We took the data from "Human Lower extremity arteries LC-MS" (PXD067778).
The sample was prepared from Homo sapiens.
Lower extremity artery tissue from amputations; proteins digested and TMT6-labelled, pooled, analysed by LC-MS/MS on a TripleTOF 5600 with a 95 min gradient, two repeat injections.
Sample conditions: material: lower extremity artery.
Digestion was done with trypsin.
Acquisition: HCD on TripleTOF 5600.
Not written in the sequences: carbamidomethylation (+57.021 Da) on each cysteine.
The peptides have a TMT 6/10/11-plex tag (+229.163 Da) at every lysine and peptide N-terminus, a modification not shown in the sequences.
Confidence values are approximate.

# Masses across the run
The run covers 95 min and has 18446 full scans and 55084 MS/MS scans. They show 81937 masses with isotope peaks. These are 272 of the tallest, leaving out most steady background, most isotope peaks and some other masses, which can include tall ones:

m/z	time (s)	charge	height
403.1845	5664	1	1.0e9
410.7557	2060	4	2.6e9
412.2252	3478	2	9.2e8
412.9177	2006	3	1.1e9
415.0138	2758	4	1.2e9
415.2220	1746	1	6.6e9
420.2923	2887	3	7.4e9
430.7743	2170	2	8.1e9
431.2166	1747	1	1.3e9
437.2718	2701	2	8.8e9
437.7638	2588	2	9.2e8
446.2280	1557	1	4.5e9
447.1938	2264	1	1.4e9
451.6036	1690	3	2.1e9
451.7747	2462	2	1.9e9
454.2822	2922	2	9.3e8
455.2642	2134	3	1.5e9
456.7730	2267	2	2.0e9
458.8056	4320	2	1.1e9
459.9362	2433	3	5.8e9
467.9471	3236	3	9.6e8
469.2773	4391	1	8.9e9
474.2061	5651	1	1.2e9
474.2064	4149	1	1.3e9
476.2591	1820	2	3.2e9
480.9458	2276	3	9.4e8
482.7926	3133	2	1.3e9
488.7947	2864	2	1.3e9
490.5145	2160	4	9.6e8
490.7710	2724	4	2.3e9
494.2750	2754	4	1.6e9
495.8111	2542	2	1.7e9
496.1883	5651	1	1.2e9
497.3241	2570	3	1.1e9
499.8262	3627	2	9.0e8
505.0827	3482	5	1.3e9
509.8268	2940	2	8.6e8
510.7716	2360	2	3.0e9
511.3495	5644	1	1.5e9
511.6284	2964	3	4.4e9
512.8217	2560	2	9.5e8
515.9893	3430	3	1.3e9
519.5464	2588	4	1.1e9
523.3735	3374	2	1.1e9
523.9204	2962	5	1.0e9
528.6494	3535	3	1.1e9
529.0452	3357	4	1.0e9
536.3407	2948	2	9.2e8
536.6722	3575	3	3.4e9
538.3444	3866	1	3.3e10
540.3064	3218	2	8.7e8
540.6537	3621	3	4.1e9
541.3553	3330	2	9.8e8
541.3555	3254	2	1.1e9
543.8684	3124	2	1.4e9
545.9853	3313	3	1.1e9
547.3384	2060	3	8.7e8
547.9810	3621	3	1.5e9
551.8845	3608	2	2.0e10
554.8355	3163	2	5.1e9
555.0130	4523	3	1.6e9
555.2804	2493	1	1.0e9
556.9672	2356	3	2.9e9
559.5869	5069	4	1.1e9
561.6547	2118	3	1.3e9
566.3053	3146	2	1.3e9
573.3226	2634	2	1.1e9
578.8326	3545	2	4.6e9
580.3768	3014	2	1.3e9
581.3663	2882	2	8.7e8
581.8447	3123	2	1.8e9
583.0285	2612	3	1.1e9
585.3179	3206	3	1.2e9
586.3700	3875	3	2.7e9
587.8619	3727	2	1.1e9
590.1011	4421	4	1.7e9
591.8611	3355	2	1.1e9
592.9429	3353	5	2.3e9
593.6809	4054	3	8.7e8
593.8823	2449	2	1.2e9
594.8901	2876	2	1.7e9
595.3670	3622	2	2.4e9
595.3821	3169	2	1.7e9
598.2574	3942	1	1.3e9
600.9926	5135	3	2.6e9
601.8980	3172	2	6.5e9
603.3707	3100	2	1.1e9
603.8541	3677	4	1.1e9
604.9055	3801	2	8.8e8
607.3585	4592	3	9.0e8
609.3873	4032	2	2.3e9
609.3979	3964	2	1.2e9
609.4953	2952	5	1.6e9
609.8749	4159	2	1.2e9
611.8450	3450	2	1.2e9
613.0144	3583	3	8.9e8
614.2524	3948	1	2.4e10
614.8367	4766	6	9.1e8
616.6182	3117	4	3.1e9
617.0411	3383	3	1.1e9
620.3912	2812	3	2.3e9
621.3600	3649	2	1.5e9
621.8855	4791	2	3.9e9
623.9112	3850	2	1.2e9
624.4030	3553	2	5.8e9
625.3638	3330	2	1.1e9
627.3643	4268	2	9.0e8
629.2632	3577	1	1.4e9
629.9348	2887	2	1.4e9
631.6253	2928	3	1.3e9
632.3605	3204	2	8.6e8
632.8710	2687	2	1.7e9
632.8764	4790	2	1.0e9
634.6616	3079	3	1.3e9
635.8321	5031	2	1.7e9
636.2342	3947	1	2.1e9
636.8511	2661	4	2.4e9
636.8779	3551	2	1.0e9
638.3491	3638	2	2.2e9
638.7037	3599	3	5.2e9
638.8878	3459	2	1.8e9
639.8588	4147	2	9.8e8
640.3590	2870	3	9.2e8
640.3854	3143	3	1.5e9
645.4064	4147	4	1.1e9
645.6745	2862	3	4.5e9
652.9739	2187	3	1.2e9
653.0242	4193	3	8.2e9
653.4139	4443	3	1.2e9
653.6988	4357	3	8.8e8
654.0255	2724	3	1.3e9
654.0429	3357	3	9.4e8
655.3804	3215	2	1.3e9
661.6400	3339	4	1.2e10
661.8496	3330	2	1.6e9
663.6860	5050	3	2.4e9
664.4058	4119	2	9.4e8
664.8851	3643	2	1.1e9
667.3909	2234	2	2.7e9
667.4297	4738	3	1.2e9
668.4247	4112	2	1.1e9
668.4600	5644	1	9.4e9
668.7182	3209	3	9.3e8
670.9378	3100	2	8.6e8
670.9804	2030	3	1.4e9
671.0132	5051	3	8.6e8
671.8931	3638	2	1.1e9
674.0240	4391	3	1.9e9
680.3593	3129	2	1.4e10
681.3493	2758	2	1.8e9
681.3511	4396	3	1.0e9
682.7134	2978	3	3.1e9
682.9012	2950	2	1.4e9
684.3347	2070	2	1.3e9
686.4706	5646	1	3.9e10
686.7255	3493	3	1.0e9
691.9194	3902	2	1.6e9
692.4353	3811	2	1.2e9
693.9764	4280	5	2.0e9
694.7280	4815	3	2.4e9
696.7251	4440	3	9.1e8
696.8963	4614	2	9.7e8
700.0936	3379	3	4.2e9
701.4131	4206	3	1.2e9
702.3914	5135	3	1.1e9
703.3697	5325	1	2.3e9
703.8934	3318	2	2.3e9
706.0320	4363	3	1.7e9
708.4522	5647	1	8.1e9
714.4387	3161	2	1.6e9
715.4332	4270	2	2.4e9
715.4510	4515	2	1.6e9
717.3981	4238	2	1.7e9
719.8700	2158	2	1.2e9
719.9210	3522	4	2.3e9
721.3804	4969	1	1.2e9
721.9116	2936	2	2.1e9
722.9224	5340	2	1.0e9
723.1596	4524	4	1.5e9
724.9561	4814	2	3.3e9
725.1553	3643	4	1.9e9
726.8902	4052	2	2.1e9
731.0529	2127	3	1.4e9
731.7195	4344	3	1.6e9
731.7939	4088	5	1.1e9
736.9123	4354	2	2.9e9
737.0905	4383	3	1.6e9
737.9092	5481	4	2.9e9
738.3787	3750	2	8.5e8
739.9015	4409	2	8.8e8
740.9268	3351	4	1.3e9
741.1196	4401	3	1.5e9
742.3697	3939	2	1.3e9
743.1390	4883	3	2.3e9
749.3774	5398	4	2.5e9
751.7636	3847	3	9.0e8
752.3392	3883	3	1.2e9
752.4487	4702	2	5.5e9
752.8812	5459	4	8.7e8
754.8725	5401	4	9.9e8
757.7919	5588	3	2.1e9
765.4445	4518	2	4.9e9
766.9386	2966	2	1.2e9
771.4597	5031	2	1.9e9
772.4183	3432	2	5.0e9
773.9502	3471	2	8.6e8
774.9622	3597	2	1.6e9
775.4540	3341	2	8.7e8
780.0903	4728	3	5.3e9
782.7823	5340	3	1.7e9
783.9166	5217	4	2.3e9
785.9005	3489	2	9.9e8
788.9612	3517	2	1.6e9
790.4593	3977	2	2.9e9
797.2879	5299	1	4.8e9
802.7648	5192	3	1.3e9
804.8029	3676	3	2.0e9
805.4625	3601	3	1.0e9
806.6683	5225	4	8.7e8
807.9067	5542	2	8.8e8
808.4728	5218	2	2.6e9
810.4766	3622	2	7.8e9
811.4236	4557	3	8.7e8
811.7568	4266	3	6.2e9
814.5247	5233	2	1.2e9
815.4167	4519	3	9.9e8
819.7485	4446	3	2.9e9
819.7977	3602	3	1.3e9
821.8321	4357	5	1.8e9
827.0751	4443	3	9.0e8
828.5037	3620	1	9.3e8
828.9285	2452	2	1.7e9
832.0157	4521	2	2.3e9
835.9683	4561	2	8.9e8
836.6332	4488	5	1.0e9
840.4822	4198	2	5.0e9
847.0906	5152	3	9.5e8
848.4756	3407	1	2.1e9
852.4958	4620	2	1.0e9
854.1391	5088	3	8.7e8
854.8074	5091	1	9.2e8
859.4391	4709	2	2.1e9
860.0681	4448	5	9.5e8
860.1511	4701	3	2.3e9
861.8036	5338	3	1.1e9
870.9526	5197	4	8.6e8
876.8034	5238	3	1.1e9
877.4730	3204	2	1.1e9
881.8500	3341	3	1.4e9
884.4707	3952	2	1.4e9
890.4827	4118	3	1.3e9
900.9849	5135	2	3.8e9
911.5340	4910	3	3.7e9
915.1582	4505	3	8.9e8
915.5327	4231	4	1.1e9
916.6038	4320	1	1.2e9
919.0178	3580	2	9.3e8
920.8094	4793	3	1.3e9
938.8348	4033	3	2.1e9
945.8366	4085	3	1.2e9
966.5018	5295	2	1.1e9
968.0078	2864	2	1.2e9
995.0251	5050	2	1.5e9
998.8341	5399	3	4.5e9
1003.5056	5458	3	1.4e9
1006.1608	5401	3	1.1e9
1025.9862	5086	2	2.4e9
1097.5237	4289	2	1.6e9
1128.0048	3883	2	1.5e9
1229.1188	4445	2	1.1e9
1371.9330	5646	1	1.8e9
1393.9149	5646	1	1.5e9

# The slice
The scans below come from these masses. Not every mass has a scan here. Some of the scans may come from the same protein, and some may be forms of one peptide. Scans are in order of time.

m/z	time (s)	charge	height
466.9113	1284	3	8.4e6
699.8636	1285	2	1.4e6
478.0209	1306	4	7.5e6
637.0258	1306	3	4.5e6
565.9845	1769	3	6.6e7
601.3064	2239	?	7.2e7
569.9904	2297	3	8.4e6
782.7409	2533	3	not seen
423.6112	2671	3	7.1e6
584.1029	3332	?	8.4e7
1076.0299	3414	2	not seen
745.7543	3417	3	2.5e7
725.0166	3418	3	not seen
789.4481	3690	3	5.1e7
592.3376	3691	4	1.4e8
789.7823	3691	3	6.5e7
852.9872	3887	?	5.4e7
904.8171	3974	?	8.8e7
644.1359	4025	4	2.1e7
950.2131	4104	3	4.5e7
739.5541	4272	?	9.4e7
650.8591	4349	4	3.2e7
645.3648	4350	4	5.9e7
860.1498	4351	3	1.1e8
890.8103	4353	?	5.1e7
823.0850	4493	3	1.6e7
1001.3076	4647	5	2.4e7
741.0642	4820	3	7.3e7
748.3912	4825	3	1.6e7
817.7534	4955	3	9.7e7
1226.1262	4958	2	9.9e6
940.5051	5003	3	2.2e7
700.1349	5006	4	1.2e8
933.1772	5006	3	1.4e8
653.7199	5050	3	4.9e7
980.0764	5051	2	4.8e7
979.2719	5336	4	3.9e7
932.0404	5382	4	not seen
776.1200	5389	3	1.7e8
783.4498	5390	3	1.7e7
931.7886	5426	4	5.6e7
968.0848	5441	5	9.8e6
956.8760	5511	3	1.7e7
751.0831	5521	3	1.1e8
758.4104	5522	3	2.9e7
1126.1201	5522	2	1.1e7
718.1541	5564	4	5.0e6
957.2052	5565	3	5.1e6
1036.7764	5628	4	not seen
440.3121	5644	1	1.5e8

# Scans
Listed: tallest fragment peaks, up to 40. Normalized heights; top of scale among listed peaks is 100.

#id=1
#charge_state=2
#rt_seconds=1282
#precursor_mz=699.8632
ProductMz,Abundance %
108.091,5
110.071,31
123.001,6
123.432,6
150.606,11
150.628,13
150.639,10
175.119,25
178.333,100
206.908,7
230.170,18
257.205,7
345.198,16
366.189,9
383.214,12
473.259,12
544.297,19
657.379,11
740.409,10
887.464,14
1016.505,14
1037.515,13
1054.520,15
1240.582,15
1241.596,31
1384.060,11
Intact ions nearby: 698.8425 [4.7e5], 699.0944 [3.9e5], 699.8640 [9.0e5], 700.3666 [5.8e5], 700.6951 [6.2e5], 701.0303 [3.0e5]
Putative IDs:
1. DQALTEEHAR, 99%
Fragment annotation: 110.071 immonium H | 175.119 y1 | 230.170 whole tag | 345.198 b1 | 366.189 y3-NH3 | 383.214 y3 | 473.259 b2 | 544.297 b3 | 657.379 b4 | 740.409 b5-H2O | 887.464 b6 | 1016.505 b7 | 1037.515 y9-NH3 | 1054.520 y9

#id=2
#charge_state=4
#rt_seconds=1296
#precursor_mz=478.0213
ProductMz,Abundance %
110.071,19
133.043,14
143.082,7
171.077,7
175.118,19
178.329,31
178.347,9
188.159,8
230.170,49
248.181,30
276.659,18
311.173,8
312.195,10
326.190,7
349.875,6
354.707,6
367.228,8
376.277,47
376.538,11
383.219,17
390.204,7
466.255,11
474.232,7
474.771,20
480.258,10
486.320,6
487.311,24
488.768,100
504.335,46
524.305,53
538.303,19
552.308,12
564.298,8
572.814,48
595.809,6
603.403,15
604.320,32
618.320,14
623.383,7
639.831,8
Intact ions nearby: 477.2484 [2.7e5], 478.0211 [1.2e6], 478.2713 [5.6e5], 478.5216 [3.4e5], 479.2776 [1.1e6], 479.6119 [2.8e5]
Putative IDs:
1. GRQHGPNVCAVQK, 99%
Fragment annotation: 110.071 immonium H | 133.043 immonium C(cam) | 230.170 whole tag | 311.173 internal-PNV | 354.707 b4++ | 376.277 y1 | 383.219 b5++ | 480.258 b7-NH3++ | 487.311 y2-NH3 | 488.768 b7++ | 504.335 y2 | 538.303 b8++ | 572.814 y8++ | 603.403 y3 | 618.320 b9++

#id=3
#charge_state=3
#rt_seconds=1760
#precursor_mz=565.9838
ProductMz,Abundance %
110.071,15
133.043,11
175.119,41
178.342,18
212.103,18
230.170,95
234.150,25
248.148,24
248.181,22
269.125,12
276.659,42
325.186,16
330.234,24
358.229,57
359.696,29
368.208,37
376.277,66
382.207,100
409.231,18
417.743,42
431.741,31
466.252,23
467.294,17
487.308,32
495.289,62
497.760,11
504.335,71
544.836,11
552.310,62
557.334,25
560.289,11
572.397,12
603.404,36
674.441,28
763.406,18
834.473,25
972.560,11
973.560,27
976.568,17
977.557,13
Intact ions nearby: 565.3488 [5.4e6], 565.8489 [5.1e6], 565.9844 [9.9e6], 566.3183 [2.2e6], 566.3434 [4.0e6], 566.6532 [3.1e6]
Relative to scan 2, this peptide measures about 213.13 Da lighter. Recurring here: that scan's y1, y2 and y3. Shifted by that mass, divided by the ion's charge: scan 2's b4++ to 248.148 (b2++ here), b5++ to 276.659 (b3++ here), b7++ to 382.207 (b5++ here), b8++ to 431.741 (b6++ here).
Putative IDs:
1. QHGPNVCAVQK, 99%
Fragment annotation: 110.071 immonium H | 133.043 immonium C(cam) | 212.103 internal-PN | 230.170 whole tag | 248.148 b2++ | 269.125 internal-GPN | 276.659 b3++ | 325.186 b4++ | 330.234 a1 | 358.229 b1 | 376.277 y1 | 382.207 b5++ | 409.231 y5-NH3++ | 417.743 y5++ | 431.741 b6++ | 467.294 a2 | 487.308 y2-NH3 | 495.289 b2 | 504.335 y2 | 552.310 b3 | 603.404 y3 | 674.441 y4 | 763.406 b5 | 834.473 y5

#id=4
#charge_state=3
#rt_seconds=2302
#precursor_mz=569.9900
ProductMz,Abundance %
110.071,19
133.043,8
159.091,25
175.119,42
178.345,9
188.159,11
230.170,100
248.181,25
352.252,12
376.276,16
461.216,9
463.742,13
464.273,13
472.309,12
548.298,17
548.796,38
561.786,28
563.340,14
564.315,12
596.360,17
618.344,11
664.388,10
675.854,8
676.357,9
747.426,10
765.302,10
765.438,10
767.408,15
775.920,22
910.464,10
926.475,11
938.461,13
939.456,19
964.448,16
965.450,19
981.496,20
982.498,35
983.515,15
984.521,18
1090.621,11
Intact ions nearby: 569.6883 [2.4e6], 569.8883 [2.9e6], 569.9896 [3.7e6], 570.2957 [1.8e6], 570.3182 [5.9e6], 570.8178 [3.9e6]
Putative IDs: none found

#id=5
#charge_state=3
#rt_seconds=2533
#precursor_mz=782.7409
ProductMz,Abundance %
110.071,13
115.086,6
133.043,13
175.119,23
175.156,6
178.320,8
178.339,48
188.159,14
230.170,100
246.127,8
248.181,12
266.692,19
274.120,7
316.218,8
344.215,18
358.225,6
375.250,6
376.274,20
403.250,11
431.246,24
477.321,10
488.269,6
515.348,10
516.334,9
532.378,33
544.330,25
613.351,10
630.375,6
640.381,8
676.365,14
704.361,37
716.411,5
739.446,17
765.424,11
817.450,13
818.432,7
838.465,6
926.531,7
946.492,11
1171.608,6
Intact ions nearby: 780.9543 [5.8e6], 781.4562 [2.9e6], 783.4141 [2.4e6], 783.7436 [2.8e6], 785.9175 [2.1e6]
Putative IDs:
1. NSLCIENSCIAAHDKR, 99%
Fragment annotation: 110.071 immonium H | 133.043 immonium C(cam) | 175.119 y1 | 230.170 whole tag | 246.127 internal-LC-CO | 266.692 y2++ | 274.120 internal-LC | 316.218 a1 | 344.215 b1 | 403.250 a2 | 431.246 b2 | 515.348 y2-NH3 | 516.334 a3 | 532.378 y2 | 544.330 b3 | 630.375 y3-NH3 | 676.365 a4 | 704.361 b4 | 817.450 b5 | 838.465 y5-NH3 | 926.531 y6 | 946.492 b6

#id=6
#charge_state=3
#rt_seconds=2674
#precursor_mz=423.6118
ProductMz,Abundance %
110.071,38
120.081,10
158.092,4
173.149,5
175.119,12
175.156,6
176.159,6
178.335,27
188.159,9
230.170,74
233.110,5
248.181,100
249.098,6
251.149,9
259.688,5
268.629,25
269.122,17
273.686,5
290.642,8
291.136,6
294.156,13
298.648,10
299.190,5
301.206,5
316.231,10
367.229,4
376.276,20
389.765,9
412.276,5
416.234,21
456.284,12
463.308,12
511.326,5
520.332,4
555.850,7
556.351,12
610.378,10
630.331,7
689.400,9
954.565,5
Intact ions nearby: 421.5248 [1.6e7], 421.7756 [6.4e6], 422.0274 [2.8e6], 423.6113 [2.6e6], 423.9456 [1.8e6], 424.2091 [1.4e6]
Putative IDs: unknown

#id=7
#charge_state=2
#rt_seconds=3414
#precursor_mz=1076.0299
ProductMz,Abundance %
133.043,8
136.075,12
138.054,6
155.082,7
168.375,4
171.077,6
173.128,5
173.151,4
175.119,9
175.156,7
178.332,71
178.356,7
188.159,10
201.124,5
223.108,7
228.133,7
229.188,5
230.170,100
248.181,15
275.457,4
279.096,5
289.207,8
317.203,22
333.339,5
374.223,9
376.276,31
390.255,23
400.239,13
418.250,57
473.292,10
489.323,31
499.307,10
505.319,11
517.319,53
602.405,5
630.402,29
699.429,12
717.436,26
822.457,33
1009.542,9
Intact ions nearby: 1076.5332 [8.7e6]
Putative IDs:
1. STVISYECCPGYEK, 99%
Fragment annotation: 133.043 immonium C(cam) | 136.075 immonium Y | 155.082 internal-PG | 173.128 internal-TV-CO | 201.124 internal-TV | 230.170 whole tag | 289.207 a1 | 317.203 b1 | 376.276 y1 | 390.255 a2 | 400.239 b2-H2O | 418.250 b2 | 489.323 a3 | 499.307 b3-H2O | 505.319 y2 | 517.319 b3 | 602.405 a4 | 630.402 b4 | 699.429 b5-H2O | 717.436 b5 | 822.457 y5 | 1009.542 b7

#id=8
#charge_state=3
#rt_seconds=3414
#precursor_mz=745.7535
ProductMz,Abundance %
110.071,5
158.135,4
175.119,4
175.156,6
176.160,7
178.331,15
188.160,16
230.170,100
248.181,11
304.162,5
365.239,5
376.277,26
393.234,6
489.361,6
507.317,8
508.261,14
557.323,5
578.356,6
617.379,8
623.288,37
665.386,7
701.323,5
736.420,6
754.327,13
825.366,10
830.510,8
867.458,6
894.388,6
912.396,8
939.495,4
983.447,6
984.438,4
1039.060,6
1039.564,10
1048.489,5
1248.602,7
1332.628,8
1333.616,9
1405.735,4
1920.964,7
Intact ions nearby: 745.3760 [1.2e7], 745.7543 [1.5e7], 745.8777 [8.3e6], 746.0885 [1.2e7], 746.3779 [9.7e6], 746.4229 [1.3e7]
Putative IDs:
1. QKDYETATLSEIK and a sodium ion in place of a proton (+21.982 Da), position not fixed by the fragments, 40%
Fragment annotation: 230.170 whole tag | 376.277 y1 | 489.361 y2 | 830.510 b3 | 1405.735 y10

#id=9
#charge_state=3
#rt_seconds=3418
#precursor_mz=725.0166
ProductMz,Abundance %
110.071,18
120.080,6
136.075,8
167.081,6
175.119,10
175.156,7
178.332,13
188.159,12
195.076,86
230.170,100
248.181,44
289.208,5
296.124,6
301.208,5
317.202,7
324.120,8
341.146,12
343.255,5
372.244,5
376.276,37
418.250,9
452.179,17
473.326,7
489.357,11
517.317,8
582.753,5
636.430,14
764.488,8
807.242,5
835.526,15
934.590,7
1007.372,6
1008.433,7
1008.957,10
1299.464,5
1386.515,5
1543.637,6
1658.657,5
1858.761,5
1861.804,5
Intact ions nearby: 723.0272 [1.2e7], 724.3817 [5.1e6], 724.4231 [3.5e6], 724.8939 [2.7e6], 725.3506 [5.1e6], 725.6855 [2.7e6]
Putative IDs:
1. STVISYECCPGYEK with a sodium ion in place of a proton (+21.982 Da); the site is not settled, 40%
Fragment annotation: 136.075 immonium Y | 230.170 whole tag | 289.208 a1 | 317.202 b1 | 376.276 y1 | 418.250 b2 | 517.317 b3 | 582.753 y7++ | 1543.637 y10

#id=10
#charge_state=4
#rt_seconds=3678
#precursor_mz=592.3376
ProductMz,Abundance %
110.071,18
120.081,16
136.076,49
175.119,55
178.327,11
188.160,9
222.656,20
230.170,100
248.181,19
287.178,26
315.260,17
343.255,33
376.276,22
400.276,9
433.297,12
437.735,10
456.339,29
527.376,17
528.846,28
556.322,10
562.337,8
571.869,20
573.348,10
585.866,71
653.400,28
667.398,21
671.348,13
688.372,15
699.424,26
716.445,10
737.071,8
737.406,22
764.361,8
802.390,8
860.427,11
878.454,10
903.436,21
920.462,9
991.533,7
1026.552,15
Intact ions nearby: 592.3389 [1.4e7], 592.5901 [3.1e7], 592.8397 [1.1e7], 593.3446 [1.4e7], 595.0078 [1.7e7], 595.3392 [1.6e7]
Putative IDs:
1. ILAGDKNYITMDELRR, 99%
Fragment annotation: 136.076 immonium Y | 175.119 y1 | 222.656 y3++ | 230.170 whole tag | 287.178 y4++ | 315.260 a1 | 343.255 b1 | 456.339 b2 | 527.376 b3 | 528.846 b6++ | 556.322 y4-NH3 | 573.348 y4 | 585.866 b7++ | 667.398 b8++ | 671.348 y5-NH3 | 688.372 y5 | 699.424 b5 | 802.390 y6-NH3 | 903.436 y7-NH3 | 920.462 y7

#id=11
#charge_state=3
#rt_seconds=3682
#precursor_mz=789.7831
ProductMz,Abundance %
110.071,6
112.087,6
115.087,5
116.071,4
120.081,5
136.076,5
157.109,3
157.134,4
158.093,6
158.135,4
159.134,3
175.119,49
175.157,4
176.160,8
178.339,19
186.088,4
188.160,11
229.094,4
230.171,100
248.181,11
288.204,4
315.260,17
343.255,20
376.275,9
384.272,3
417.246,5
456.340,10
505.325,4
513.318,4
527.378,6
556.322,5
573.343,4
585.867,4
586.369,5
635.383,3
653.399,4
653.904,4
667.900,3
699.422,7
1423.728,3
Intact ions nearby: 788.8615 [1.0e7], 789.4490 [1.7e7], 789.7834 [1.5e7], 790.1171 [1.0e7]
Putative IDs:
1. ILAGDKNYITMDELRR as its M+1 isotope, 90%
Fragment annotation: 112.087 immonium R-NH3 | 136.076 immonium Y | 157.109 y1-H2O | 158.093 y1-NH3 | 175.119 y1 | 230.171 whole tag | 315.260 a1 | 343.255 b1 | 456.340 b2 | 527.378 b3 | 556.322 y4-NH3 | 573.343 y4 | 585.867 b7++ | 586.369 b7++ 13C | 699.422 b5

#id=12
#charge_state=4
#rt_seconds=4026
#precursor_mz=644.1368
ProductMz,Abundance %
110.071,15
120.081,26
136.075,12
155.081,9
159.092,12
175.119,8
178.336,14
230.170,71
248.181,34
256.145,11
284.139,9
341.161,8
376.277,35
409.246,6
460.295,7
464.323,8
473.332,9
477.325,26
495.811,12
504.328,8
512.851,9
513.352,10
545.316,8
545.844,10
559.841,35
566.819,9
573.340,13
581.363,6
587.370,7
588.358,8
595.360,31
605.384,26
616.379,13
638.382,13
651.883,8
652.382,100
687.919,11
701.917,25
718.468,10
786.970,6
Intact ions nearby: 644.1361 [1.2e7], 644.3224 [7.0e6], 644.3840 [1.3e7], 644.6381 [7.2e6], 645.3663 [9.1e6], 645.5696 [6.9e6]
Putative IDs:
1. KQFGAQANVIGPWIQTK, 99%
Fragment annotation: 120.081 immonium F | 155.081 internal-GP | 159.092 immonium W | 230.170 whole tag | 256.145 internal-PW-CO | 284.139 internal-PW | 341.161 internal-GPW | 376.277 y1 | 460.295 b4++ | 477.325 y2 | 495.811 b5++ | 559.841 b6++ | 587.370 y3-H2O | 588.358 y3-NH3 | 595.360 b7++ | 605.384 y3 | 652.382 b8++ | 701.917 b9++ | 718.468 y4 | 786.970 b11++

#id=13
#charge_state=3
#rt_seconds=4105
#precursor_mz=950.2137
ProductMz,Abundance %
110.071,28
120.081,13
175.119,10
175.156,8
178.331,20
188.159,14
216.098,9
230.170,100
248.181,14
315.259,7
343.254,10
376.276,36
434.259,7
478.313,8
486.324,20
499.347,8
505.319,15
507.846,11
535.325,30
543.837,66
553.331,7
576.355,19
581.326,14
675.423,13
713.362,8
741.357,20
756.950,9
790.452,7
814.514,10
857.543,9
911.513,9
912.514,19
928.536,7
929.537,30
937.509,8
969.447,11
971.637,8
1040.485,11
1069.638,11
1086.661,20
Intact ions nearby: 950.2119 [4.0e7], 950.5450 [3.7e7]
Putative IDs:
1. LRKDDPLTNLNTAFDVAEK as its M+1 isotope, 95%
Fragment annotation: 120.081 immonium F | 216.098 internal-TN | 230.170 whole tag | 315.259 a1 | 343.254 b1 | 376.276 y1 | 486.324 b4++ | 505.319 y2 | 535.325 b5-NH3++ | 543.837 b5++ | 576.355 y3 | 675.423 y4 | 790.452 y5 | 937.509 y6 | 971.637 b4 | 1069.638 b5-NH3 | 1086.661 b5

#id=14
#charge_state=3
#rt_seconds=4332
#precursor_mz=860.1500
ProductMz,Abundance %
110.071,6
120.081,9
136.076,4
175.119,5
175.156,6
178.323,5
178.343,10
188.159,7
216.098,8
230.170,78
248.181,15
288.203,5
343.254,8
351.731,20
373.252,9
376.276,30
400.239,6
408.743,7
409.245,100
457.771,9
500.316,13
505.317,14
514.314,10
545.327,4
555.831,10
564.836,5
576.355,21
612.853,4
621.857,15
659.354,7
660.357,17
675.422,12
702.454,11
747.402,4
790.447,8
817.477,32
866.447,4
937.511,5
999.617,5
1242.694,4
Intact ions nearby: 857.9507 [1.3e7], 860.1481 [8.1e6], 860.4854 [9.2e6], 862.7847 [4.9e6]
Putative IDs:
1. KDDPLTNLNTAFDVAEK, 99%
Fragment annotation: 120.081 immonium F | 216.098 internal-TN | 230.170 whole tag | 351.731 b2++ | 376.276 y1 | 400.239 b3-H2O++ | 409.245 b3++ | 457.771 b4++ | 505.317 y2 | 514.314 b5++ | 555.831 b6-H2O++ | 564.836 b6++ | 576.355 y3 | 612.853 b7-H2O++ | 621.857 b7++ | 660.357 y10-NH3++ | 675.422 y4 | 702.454 b2 | 790.447 y5 | 817.477 b3 | 937.511 y6 | 1242.694 b7

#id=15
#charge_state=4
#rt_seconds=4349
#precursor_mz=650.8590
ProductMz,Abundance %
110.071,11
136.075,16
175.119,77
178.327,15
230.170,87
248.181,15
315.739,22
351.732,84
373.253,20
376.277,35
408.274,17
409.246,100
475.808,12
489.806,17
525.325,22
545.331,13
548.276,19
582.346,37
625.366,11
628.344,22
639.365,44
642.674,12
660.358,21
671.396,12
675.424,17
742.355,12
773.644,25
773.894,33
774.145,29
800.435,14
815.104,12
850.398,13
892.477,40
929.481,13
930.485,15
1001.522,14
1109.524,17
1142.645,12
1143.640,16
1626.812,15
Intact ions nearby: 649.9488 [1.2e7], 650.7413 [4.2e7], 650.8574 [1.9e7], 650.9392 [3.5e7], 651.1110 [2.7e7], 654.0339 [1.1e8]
Putative IDs:
1. KDDPLTNLNTAFDVAEK + a sodium ion in place of a proton (+21.982 Da) (site open), 40%
Fragment annotation: 230.170 whole tag | 351.732 b2++ | 376.277 y1 | 409.246 b3++ | 675.424 y4 | 892.477 y14++

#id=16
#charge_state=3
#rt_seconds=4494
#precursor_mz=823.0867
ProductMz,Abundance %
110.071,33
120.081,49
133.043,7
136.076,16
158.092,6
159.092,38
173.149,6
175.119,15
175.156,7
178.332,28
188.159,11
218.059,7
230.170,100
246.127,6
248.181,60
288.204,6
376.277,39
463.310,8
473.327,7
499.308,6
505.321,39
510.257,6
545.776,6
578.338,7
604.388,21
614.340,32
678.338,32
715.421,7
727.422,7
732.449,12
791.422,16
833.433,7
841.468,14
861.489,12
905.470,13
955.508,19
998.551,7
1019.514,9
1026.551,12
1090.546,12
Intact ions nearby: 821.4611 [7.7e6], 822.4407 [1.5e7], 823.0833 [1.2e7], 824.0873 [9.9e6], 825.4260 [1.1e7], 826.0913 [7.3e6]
Putative IDs:
1. M(ox)VSDINNAWGCLEQVEK, 99%
Fragment annotation: 133.043 immonium C(cam) | 159.092 immonium W | 230.170 whole tag | 376.277 y1 | 499.308 b3-CH4SO | 505.321 y2 | 604.388 y3 | 614.340 b4-CH4SO | 678.338 b4 | 715.421 y4-NH3 | 727.422 b5-CH4SO | 732.449 y4 | 791.422 b5 | 841.468 b6-CH4SO | 861.489 y5 | 905.470 b6 | 955.508 b7-CH4SO | 1019.514 b7 | 1026.551 b8-CH4SO | 1090.546 b8

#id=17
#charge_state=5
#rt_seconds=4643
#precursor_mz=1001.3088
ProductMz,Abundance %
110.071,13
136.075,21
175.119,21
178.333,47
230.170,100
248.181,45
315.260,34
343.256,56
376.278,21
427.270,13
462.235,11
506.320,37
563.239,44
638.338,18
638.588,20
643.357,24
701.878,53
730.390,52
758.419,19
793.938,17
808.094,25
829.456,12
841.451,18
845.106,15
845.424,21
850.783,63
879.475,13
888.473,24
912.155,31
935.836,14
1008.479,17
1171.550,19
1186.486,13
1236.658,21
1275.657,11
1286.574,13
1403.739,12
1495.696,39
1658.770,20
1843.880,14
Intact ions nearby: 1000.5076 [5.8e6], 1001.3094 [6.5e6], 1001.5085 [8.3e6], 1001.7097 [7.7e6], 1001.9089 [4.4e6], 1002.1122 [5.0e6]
Putative IDs:
1. KHEAFESDLAAHQDRVEQIAAIAQELNELDYYDSPSVNAR as its M+1 isotope, 80%
Fragment annotation: 110.071 immonium H | 136.075 immonium Y | 175.119 y1 | 230.170 whole tag | 427.270 b3++ | 643.357 y6 | 701.878 b8++ | 730.390 y7 | 758.419 b9++ | 793.938 b10++ | 808.094 b17+++ | 829.456 b11++ | 845.424 y8 | 850.783 b18+++ | 888.473 b19+++ | 912.155 b20+++ | 935.836 b21+++ | 1008.479 y9 | 1171.550 y10 | 1275.657 b18++ | 1286.574 y11

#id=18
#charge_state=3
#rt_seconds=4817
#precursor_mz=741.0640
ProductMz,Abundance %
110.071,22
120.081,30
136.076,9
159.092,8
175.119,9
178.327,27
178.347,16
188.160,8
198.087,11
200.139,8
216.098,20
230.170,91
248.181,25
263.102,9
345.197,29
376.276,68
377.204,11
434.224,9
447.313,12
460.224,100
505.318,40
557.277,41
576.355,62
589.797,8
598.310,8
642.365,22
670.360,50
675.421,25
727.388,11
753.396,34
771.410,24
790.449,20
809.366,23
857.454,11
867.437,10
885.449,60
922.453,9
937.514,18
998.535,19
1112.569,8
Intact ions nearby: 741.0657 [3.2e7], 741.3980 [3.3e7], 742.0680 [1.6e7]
Against scan 14, this peptide measures about 357.26 Da lighter. Shared peaks include scan 14's y1, y2, y3, y4, y5 and y6. Moved by the same mass: that scan's b2 to 345.197 (b1 here), b3 to 460.224 (b2 here), b7 to 885.449 (b6 here).
Putative IDs:
1. DDPLTNLNTAFDVAEK, 99%
Fragment annotation: 120.081 immonium F | 198.087 internal-TN-H2O | 216.098 internal-TN | 230.170 whole tag | 263.102 internal-FD | 345.197 b1 | 376.276 y1 | 460.224 b2 | 505.318 y2 | 557.277 b3 | 576.355 y3 | 642.365 a4 | 670.360 b4 | 675.421 y4 | 753.396 b5-H2O | 771.410 b5 | 790.449 y5 | 857.454 a6 | 867.437 b6-H2O | 885.449 b6 | 937.514 y6 | 998.535 b7 | 1112.569 b8

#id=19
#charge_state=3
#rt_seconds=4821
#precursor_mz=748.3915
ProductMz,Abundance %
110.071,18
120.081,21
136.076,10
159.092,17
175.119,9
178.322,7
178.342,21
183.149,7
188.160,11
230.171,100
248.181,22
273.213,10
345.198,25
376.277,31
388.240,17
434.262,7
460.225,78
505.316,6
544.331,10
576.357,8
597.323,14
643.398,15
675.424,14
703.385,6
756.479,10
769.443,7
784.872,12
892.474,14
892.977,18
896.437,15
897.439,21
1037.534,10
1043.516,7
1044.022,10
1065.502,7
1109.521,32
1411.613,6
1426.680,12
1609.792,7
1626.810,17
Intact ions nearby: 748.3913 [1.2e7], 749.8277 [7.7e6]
Putative IDs:
1. DDPLTNLNTAFDVAEK and a sodium ion in place of a proton (+21.982 Da), position not fixed by the fragments, 40%
Fragment annotation: 120.081 immonium F | 230.171 whole tag | 345.198 b1 | 376.277 y1 | 460.225 b2 | 505.316 y2 | 576.357 y3 | 675.424 y4 | 892.474 y14++ | 892.977 y14++ 13C

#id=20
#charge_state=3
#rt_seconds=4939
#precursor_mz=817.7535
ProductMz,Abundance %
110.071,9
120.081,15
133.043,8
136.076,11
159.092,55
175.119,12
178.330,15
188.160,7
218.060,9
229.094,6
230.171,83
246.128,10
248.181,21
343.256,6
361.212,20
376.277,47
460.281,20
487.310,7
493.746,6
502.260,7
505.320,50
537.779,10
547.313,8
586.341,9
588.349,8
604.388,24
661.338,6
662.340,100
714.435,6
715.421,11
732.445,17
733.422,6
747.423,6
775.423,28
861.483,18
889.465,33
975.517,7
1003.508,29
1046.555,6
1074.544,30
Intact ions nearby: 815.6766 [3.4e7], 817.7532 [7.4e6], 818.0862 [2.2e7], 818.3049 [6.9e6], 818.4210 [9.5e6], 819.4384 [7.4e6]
Against scan 16, this peptide measures about 16.00 Da lighter. Shared peaks include that scan's y1, y2, y3, y4 and y5. Moved by the same mass: scan 16's b4 to 662.340, b5 to 775.423, b6 to 889.465, b7 to 1003.508, b8 to 1074.544.
Putative IDs:
1. MVSDINNAWGCLEQVEK, 99%
Fragment annotation: 133.043 immonium C(cam) | 159.092 immonium W | 218.060 internal-GC | 229.094 internal-NN | 230.171 whole tag | 361.212 b1 | 376.277 y1 | 460.281 b2 | 487.310 y2-H2O | 505.320 y2 | 547.313 b3 | 604.388 y3 | 662.340 b4 | 714.435 y4-H2O | 715.421 y4-NH3 | 732.445 y4 | 775.423 b5 | 861.483 y5 | 889.465 b6 | 975.517 a7 | 1003.508 b7 | 1046.555 a8 | 1074.544 b8

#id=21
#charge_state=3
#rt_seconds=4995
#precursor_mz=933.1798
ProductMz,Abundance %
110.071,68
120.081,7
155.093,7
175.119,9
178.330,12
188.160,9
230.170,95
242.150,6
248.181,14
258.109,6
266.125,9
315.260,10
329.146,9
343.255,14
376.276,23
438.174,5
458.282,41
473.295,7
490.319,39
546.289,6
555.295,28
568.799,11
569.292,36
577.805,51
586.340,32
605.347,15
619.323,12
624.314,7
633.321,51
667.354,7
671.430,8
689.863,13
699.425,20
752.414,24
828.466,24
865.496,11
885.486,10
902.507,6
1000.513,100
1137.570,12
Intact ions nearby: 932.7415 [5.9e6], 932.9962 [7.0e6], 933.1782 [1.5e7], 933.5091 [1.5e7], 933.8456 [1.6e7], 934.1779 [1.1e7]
Putative IDs:
1. IDQLEGDHQLIQEALIFDNK, 99%
Fragment annotation: 110.071 immonium H | 120.081 immonium F | 230.170 whole tag | 242.150 internal-QL | 258.109 internal-QE | 266.125 internal-HQ | 315.260 a1 | 329.146 internal-QEA | 343.255 b1 | 376.276 y1 | 438.174 internal-GDHQ | 458.282 b2 | 473.295 y2-NH3 | 490.319 y2 | 569.292 b8++ | 586.340 b3 | 605.347 y3 | 624.314 b9-H2O++ | 633.321 b9++ | 671.430 a4 | 689.863 b10++ | 699.425 b4 | 752.414 y4 | 828.466 b5 | 865.496 y5 | 885.486 b6 | 1000.513 b7 | 1137.570 b8

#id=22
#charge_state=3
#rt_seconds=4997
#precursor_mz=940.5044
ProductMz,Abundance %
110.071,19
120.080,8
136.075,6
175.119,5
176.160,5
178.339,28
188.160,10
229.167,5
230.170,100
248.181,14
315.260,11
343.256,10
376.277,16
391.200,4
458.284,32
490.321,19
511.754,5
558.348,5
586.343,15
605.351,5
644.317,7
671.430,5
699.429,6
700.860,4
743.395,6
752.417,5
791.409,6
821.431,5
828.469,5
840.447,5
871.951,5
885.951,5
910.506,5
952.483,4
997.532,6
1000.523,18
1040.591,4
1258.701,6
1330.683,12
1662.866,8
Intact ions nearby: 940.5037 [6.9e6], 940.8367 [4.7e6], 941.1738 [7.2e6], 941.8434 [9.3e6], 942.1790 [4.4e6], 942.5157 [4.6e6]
Putative IDs: not identified

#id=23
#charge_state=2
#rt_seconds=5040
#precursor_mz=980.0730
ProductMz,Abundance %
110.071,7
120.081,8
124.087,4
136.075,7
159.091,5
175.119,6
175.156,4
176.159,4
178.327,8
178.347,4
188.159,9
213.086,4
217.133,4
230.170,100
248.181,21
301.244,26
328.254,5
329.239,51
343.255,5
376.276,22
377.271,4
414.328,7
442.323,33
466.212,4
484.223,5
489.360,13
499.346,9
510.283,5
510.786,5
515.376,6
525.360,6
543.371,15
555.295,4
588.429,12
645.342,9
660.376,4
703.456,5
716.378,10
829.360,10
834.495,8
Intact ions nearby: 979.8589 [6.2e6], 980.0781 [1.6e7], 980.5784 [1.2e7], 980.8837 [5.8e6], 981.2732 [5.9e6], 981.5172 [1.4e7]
Putative IDs:
1. VLTPPMGTVMDVLK, 99%
Fragment annotation: 230.170 whole tag | 301.244 a1 | 329.239 b1 | 376.276 y1 | 414.328 a2 | 442.323 b2 | 484.223 internal-PPMGT | 489.360 y2 | 515.376 a3 | 525.360 b3-H2O | 543.371 b3 | 588.429 y3 | 703.456 y4 | 834.495 y5

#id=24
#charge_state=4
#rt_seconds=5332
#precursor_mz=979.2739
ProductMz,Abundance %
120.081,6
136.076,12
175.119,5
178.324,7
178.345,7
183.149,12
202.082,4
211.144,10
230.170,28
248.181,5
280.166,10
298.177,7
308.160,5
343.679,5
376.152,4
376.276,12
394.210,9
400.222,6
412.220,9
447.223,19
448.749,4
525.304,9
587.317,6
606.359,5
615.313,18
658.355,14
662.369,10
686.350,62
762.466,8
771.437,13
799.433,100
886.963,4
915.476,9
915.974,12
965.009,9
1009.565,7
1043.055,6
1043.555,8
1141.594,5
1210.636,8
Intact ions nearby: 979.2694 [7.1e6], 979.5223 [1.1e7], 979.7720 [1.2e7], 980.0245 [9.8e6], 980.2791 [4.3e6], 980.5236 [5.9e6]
Putative IDs:
1. GCPAALPLSNLYETLGVVGSTTTQLYTDRTEK, 90%
Fragment annotation: 136.076 immonium Y | 183.149 internal-LP-CO | 202.082 internal-SN | 211.144 internal-LP | 230.170 whole tag | 280.166 internal-PLS-H2O | 298.177 internal-PLS | 376.276 y1 | 412.220 internal-PLSN | 447.223 b2 | 525.304 internal-PLSNL | 587.317 a4 | 606.359 y3 | 615.313 b4 | 658.355 a5 | 686.350 b5 | 762.466 y4 | 771.437 a6 | 799.433 b6 | 886.963 y13++ | 915.476 y14++ | 915.974 y14++ 13C | 965.009 y15++ | 1009.565 b8 | 1043.055 y17++ | 1043.555 y17++ 13C | 1141.594 y7 | 1210.636 b10

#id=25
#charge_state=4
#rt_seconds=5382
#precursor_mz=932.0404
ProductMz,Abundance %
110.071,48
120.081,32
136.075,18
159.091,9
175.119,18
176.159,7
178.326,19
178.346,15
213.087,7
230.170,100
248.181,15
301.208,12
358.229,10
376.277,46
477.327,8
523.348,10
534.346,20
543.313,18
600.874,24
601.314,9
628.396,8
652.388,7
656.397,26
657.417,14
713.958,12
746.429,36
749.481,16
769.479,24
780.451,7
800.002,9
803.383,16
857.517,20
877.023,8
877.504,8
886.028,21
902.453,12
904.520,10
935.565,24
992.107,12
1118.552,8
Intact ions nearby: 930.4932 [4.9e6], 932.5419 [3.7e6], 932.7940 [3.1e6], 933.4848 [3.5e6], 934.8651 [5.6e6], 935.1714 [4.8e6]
Putative IDs:
1. AIISNKDILATN(deam)GVIHYIDELLIPDSAK, 90%
Fragment annotation: 110.071 immonium H | 136.075 immonium Y | 213.087 internal-PD | 230.170 whole tag | 301.208 b1 | 376.277 y1 | 534.346 y3 | 600.874 b7++ | 657.417 b8++ | 713.958 b9++ | 746.429 y5 | 749.481 b10++ | 800.002 b11++ | 857.517 b12++ | 877.023 b13-H2O++ | 877.504 b13-NH3++ | 886.028 b13++ | 935.565 b14++ | 992.107 b15++

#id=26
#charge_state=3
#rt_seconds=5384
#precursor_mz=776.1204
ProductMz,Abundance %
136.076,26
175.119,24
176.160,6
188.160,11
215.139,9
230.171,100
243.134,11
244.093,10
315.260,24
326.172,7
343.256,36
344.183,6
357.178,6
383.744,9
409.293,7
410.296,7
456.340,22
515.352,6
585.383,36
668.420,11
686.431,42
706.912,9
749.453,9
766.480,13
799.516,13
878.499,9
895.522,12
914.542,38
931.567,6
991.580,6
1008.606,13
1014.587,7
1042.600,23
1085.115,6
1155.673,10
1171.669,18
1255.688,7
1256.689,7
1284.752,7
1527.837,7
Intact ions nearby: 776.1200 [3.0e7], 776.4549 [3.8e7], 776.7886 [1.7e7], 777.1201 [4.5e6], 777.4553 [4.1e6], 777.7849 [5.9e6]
Putative IDs:
1. LLETIDQLYLEYAKR, 99%
Fragment annotation: 136.076 immonium Y | 175.119 y1 | 215.139 internal-TI | 230.171 whole tag | 243.134 internal-LE | 244.093 internal-DQ | 315.260 a1 | 326.172 internal-LET-H2O | 343.256 b1 | 344.183 internal-LET | 357.178 internal-IDQ | 383.744 y4++ | 456.340 b2 | 515.352 y2-NH3 | 585.383 b3 | 668.420 b4-H2O | 686.431 b4 | 706.912 y9++ | 749.453 y4-NH3 | 766.480 y4 | 799.516 b5 | 878.499 y5-NH3 | 895.522 y5 | 914.542 b6 | 991.580 y6-NH3 | 1008.606 y6 | 1042.600 b7 | 1171.669 y7 | 1284.752 y8 | 1527.837 y10

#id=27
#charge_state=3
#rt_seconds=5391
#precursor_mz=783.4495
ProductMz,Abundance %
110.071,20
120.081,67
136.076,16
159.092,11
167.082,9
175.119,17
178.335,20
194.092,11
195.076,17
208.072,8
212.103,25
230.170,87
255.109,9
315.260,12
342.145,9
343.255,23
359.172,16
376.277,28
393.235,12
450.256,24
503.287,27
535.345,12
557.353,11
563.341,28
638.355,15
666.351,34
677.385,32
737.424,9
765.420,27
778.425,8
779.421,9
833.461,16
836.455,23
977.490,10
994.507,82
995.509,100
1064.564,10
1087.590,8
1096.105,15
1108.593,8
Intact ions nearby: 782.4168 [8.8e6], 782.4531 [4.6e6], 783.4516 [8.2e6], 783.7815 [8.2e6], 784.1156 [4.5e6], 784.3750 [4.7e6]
Putative IDs: no peptide assigned

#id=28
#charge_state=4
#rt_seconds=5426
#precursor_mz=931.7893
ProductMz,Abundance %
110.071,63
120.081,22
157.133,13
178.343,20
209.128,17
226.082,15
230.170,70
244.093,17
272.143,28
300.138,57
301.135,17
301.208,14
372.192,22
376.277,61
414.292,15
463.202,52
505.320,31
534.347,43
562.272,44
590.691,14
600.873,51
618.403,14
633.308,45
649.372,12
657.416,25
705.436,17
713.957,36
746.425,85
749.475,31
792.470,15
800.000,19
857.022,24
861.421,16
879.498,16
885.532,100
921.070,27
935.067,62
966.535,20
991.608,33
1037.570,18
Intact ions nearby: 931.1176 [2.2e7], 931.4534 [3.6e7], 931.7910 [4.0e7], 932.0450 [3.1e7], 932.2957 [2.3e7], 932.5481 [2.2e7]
Compared with scan 25, the neutral mass is about 1.00 Da lighter. Recurring here: that scan's b7++, b8++, b9++, b10++, b11++, y1, y3 and y5. Shifted by that mass, divided by the ion's charge: scan 25's b12++ to 857.022, b13++ to 885.532, b14++ to 935.067, b15++ to 991.608.
Putative IDs:
1. AIISNKDILATNGVIHYIDELLIPDSAK, 90%
Fragment annotation: 110.071 immonium H | 230.170 whole tag | 301.208 b1 | 376.277 y1 | 414.292 b2 | 534.347 y3 | 600.873 b7++ | 649.372 y4 | 657.416 b8++ | 713.957 b9++ | 746.425 y5 | 749.475 b10++ | 800.000 b11++ | 857.022 b12++ | 885.532 b13++ | 935.067 b14++ | 991.608 b15++

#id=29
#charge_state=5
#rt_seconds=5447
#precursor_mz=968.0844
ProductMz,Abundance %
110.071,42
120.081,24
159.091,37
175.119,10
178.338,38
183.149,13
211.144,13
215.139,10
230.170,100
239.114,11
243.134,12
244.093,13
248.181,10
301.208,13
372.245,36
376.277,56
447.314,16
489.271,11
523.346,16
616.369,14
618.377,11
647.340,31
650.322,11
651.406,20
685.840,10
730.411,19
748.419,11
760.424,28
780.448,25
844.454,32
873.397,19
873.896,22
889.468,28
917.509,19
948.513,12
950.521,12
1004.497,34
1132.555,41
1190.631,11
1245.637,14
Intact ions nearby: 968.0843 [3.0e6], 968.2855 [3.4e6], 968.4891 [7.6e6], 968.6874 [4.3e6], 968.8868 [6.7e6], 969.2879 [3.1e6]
Putative IDs:
1. AAPFNNWM(ox)EGAMEDLQDTFIVHTIEEIQGLTTAHEQFK, 60%
2. AAPFNNWMEGAM(ox)EDLQDTFIVHTIEEIQGLTTAHEQFK, 30%
Same sequence; the site is what is uncertain.
Fragment annotation (best match): 110.071 immonium H | 120.081 immonium F | 159.091 immonium W | 215.139 internal-TI | 230.170 whole tag | 239.114 internal-HT | 243.134 internal-IE | 244.093 internal-QD | 301.208 b1 | 372.245 b2 | 376.277 y1 | 523.346 y2 | 616.369 b4 | 651.406 y3 | 730.411 b5 | 780.448 y4 | 844.454 b6 | 917.509 y5 | 1190.631 y8

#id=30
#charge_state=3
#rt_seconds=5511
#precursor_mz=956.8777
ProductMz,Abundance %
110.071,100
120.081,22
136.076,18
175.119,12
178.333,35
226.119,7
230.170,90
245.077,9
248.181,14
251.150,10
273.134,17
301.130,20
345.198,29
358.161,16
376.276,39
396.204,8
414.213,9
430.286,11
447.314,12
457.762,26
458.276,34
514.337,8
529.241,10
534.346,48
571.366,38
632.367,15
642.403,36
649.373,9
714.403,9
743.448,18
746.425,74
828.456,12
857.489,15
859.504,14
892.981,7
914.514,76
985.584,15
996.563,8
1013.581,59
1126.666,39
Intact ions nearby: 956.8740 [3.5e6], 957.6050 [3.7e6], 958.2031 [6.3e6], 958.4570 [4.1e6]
Compared with scan 28, this peptide measures about 855.52 Da lighter. Recurring here: scan 28's y1, y3, y4 and y5.
Putative IDs:
1. DILATNGVIHYIDELLIPDSAK, 99%
Fragment annotation: 110.071 immonium H | 136.076 immonium Y | 230.170 whole tag | 245.077 internal-DE | 251.150 internal-IH | 273.134 internal-HY-CO | 301.130 internal-HY | 345.198 b1 | 358.161 internal-IDE | 376.276 y1 | 414.213 internal-IHY | 430.286 a2 | 447.314 y2 | 458.276 b2 | 529.241 internal-HYID | 534.346 y3 | 571.366 b3 | 632.367 b10++ | 642.403 b4 | 649.373 y4 | 743.448 b5 | 746.425 y5 | 857.489 b6 | 859.504 y6 | 914.514 b7 | 985.584 a8 | 996.563 b8-NH3 | 1013.581 b8 | 1126.666 b9

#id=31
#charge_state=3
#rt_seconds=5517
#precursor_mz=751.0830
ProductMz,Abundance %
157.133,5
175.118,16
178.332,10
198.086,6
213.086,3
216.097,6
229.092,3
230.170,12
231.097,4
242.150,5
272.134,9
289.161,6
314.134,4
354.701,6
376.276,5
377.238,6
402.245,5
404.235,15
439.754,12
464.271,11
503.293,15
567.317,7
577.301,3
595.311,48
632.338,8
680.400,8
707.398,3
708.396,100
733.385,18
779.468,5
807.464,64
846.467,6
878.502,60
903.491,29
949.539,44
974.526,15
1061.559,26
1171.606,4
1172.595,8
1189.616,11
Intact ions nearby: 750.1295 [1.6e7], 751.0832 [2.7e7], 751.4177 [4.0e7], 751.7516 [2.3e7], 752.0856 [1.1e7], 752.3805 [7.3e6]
Putative IDs:
1. FSMLVAAIQSAGLTETLNR, 99%
Fragment annotation: 175.118 y1 | 198.086 internal-QS-H2O | 213.086 internal-TE-H2O | 216.097 internal-QS | 230.170 whole tag | 231.097 internal-TE | 242.150 internal-IQ | 272.134 y2-NH3 | 289.161 y2 | 377.238 b1 | 402.245 y3 | 464.271 b2 | 503.293 y4 | 567.317 a3 | 577.301 b3-H2O | 595.311 b3 | 632.338 y5 | 680.400 a4 | 708.396 b4 | 733.385 y6 | 779.468 a5 | 807.464 b5 | 846.467 y7 | 878.502 b6 | 903.491 y8 | 949.539 b7 | 974.526 y9 | 1061.559 y10 | 1171.606 y11-H2O | 1172.595 y11-NH3 | 1189.616 y11

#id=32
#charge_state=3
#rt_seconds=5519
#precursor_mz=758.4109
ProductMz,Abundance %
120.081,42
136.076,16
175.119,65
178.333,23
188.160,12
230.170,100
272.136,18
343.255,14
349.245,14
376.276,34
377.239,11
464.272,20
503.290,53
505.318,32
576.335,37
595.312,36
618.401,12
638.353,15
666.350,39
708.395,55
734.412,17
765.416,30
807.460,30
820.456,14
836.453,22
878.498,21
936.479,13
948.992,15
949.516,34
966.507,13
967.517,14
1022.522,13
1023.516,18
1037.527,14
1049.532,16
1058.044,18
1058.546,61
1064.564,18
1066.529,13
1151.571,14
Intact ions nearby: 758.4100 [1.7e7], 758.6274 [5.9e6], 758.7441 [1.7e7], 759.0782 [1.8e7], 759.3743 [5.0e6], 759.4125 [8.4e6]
Putative IDs:
1. FSMLVAAIQSAGLTETLNR plus a sodium ion in place of a proton (+21.982 Da), site not determined, 40%
Fragment annotation: 120.081 immonium F | 175.119 y1 | 230.170 whole tag | 272.136 y2-NH3 | 349.245 a1 | 377.239 b1 | 464.272 b2 | 503.290 y4 | 595.312 b3 | 708.395 b4 | 807.460 b5 | 878.498 b6 | 948.992 y18++ | 1066.529 y10-NH3

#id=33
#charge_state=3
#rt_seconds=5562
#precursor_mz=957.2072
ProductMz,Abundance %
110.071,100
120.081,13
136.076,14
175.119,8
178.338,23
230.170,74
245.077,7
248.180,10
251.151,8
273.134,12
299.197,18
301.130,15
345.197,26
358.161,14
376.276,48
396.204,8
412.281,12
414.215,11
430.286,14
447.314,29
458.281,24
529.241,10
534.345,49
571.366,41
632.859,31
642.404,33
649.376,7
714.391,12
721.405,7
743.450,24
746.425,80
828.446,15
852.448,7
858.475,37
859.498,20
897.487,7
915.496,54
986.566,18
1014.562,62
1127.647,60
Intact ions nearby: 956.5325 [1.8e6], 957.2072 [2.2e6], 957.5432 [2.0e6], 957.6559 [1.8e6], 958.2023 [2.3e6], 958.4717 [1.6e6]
Compared with scan 30, this peptide measures about 0.99 Da heavier. The peaks in common include that scan's b3, b4, b5, y1, y2, y3, y4 and y5. Moved by the same mass, divided by the ion's charge: scan 30's b6 to 858.475, b7 to 915.496, b8 to 1014.562, b9 to 1127.647, b10++ to 632.859.
Putative IDs:
1. DILATN(deam)GVIHYIDELLIPDSAK, 99%
Fragment annotation: 110.071 immonium H | 136.076 immonium Y | 230.170 whole tag | 245.077 internal-DE | 251.151 internal-IH | 273.134 internal-HY-CO | 301.130 internal-HY | 345.197 b1 | 358.161 internal-IDE | 376.276 y1 | 414.215 internal-IHY | 430.286 a2 | 447.314 y2 | 458.281 b2 | 529.241 internal-HYID | 534.345 y3 | 571.366 b3 | 632.859 b10++ | 642.404 b4 | 649.376 y4 | 714.391 b11++ | 743.450 b5 | 746.425 y5 | 828.446 b13++ | 858.475 b6 | 897.487 b7-H2O | 915.496 b7 | 986.566 a8 | 1014.562 b8 | 1127.647 b9

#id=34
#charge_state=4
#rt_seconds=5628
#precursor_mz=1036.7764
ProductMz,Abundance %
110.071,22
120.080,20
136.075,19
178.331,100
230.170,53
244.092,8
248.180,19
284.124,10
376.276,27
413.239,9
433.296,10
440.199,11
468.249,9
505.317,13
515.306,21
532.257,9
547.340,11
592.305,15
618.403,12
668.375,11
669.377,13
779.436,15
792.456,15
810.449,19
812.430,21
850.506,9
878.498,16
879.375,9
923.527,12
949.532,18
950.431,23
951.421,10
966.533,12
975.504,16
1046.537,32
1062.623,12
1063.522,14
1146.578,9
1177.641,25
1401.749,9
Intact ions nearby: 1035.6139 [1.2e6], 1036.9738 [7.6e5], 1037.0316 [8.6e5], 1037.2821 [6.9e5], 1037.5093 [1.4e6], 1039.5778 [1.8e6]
Putative IDs:
1. SAMCAEAIVAGLSVETLEGTTLEVGCSGDMLTINGK as its M+1 isotope, 60%
Fragment annotation: 230.170 whole tag | 376.276 y1 | 433.296 y2 | 547.340 y3 | 879.375 b6 | 950.431 b7 | 1063.522 b8 | 1177.641 y9

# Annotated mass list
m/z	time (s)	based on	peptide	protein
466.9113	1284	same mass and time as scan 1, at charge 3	DQALTEEHAR	ACTN1
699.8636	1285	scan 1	DQALTEEHAR	ACTN1
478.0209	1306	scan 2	GRQHGPNVCAVQK	TGFBI
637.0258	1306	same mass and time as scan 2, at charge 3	GRQHGPNVCAVQK	TGFBI
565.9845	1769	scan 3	QHGPNVCAVQK	TGFBI
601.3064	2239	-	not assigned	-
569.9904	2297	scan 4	not assigned	-
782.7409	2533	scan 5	NSLCIENSCIAAHDKR	TGFBI
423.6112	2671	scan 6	not assigned	-
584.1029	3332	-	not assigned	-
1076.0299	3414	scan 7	STVISYECCPGYEK	TGFBI
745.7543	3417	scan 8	QKDYETATLSEIK with a sodium ion in place of a proton (+21.982 Da); the site is not settled (only a guess)	ACTN1, if the peptide is right
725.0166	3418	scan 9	STVISYECCPGYEK with a sodium ion in place of a proton (+21.982 Da) (unlocalised) (only a guess)	TGFBI, if the peptide is right
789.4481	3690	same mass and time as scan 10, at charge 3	ILAGDKNYITMDELRR	ACTN1
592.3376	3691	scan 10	ILAGDKNYITMDELRR	ACTN1
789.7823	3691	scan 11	ILAGDKNYITMDELRR as its M+1 isotope	ACTN1
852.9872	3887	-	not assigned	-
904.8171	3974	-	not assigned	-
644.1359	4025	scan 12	KQFGAQANVIGPWIQTK	ACTN1
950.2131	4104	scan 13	LRKDDPLTNLNTAFDVAEK as its M+1 isotope	ACTN1
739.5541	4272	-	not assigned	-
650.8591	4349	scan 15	KDDPLTNLNTAFDVAEK + a sodium ion in place of a proton (+21.982 Da) (site open) (only a guess)	ACTN1, if the peptide is right
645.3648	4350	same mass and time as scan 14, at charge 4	KDDPLTNLNTAFDVAEK	ACTN1
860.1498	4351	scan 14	KDDPLTNLNTAFDVAEK	ACTN1
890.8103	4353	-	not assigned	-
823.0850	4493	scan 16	M(ox)VSDINNAWGCLEQVEK	ACTN1
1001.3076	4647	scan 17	KHEAFESDLAAHQDRVEQIAAIAQELNELDYYDSPSVNAR as its M+1 isotope (uncertain)	ACTN1, if the peptide is right
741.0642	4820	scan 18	DDPLTNLNTAFDVAEK	ACTN1
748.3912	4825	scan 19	DDPLTNLNTAFDVAEK and a sodium ion in place of a proton (+21.982 Da), position not fixed by the fragments (only a guess)	ACTN1, if the peptide is right
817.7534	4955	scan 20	MVSDINNAWGCLEQVEK	ACTN1
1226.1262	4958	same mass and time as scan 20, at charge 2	MVSDINNAWGCLEQVEK	ACTN1
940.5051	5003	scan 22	not assigned	-
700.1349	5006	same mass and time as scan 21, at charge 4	IDQLEGDHQLIQEALIFDNK	ACTN1
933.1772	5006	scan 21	IDQLEGDHQLIQEALIFDNK	ACTN1
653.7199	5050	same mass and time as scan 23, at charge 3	VLTPPMGTVMDVLK	TGFBI
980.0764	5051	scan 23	VLTPPMGTVMDVLK	TGFBI
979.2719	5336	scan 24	GCPAALPLSNLYETLGVVGSTTTQLYTDRTEK	TGFBI
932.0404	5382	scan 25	AIISNKDILATN(deam)GVIHYIDELLIPDSAK	TGFBI
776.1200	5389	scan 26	LLETIDQLYLEYAKR	ACTN1
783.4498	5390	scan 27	not assigned	-
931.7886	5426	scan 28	AIISNKDILATNGVIHYIDELLIPDSAK	TGFBI
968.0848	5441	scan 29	AAPFNNWM(ox)EGAMEDLQDTFIVHTIEEIQGLTTAHEQFK (site uncertain)	ACTN1
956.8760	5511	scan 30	DILATNGVIHYIDELLIPDSAK	TGFBI
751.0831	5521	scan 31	FSMLVAAIQSAGLTETLNR	TGFBI
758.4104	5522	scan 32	FSMLVAAIQSAGLTETLNR and a sodium ion in place of a proton (+21.982 Da), position not fixed by the fragments (only a guess)	TGFBI, if the peptide is right
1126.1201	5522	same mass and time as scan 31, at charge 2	FSMLVAAIQSAGLTETLNR	TGFBI
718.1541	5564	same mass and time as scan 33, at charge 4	DILATN(deam)GVIHYIDELLIPDSAK	TGFBI
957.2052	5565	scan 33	DILATN(deam)GVIHYIDELLIPDSAK	TGFBI
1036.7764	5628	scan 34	SAMCAEAIVAGLSVETLEGTTLEVGCSGDMLTINGK as its M+1 isotope (uncertain)	TGFBI, if the peptide is right
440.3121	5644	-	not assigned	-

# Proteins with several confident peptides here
- Scans 1, 10, 11, 12, 13, 14, 16, 18, 20, 21, 26 and 29: 10 peptides of Alpha-actinin-1 (ACTN1, P12814). These scans cover residues 196-214, 360-376, 503-555, 615-624, 633-649, 685-704 and 835-850 of its 892 residues. Scans 8, 15, 17 and 19 may belong here too.
- Scans 2, 3, 5, 7, 23, 24, 25, 28, 30, 31 and 33: 9 peptides of Transforming growth factor-beta-induced protein ig-h3 (TGFBI, Q15582). These scans cover residues 41-53, 77-90, 96-127, 350-377, 470-485, 497-510 and 515-533 of its 683 residues. Scans 9, 32 and 34 may belong here too.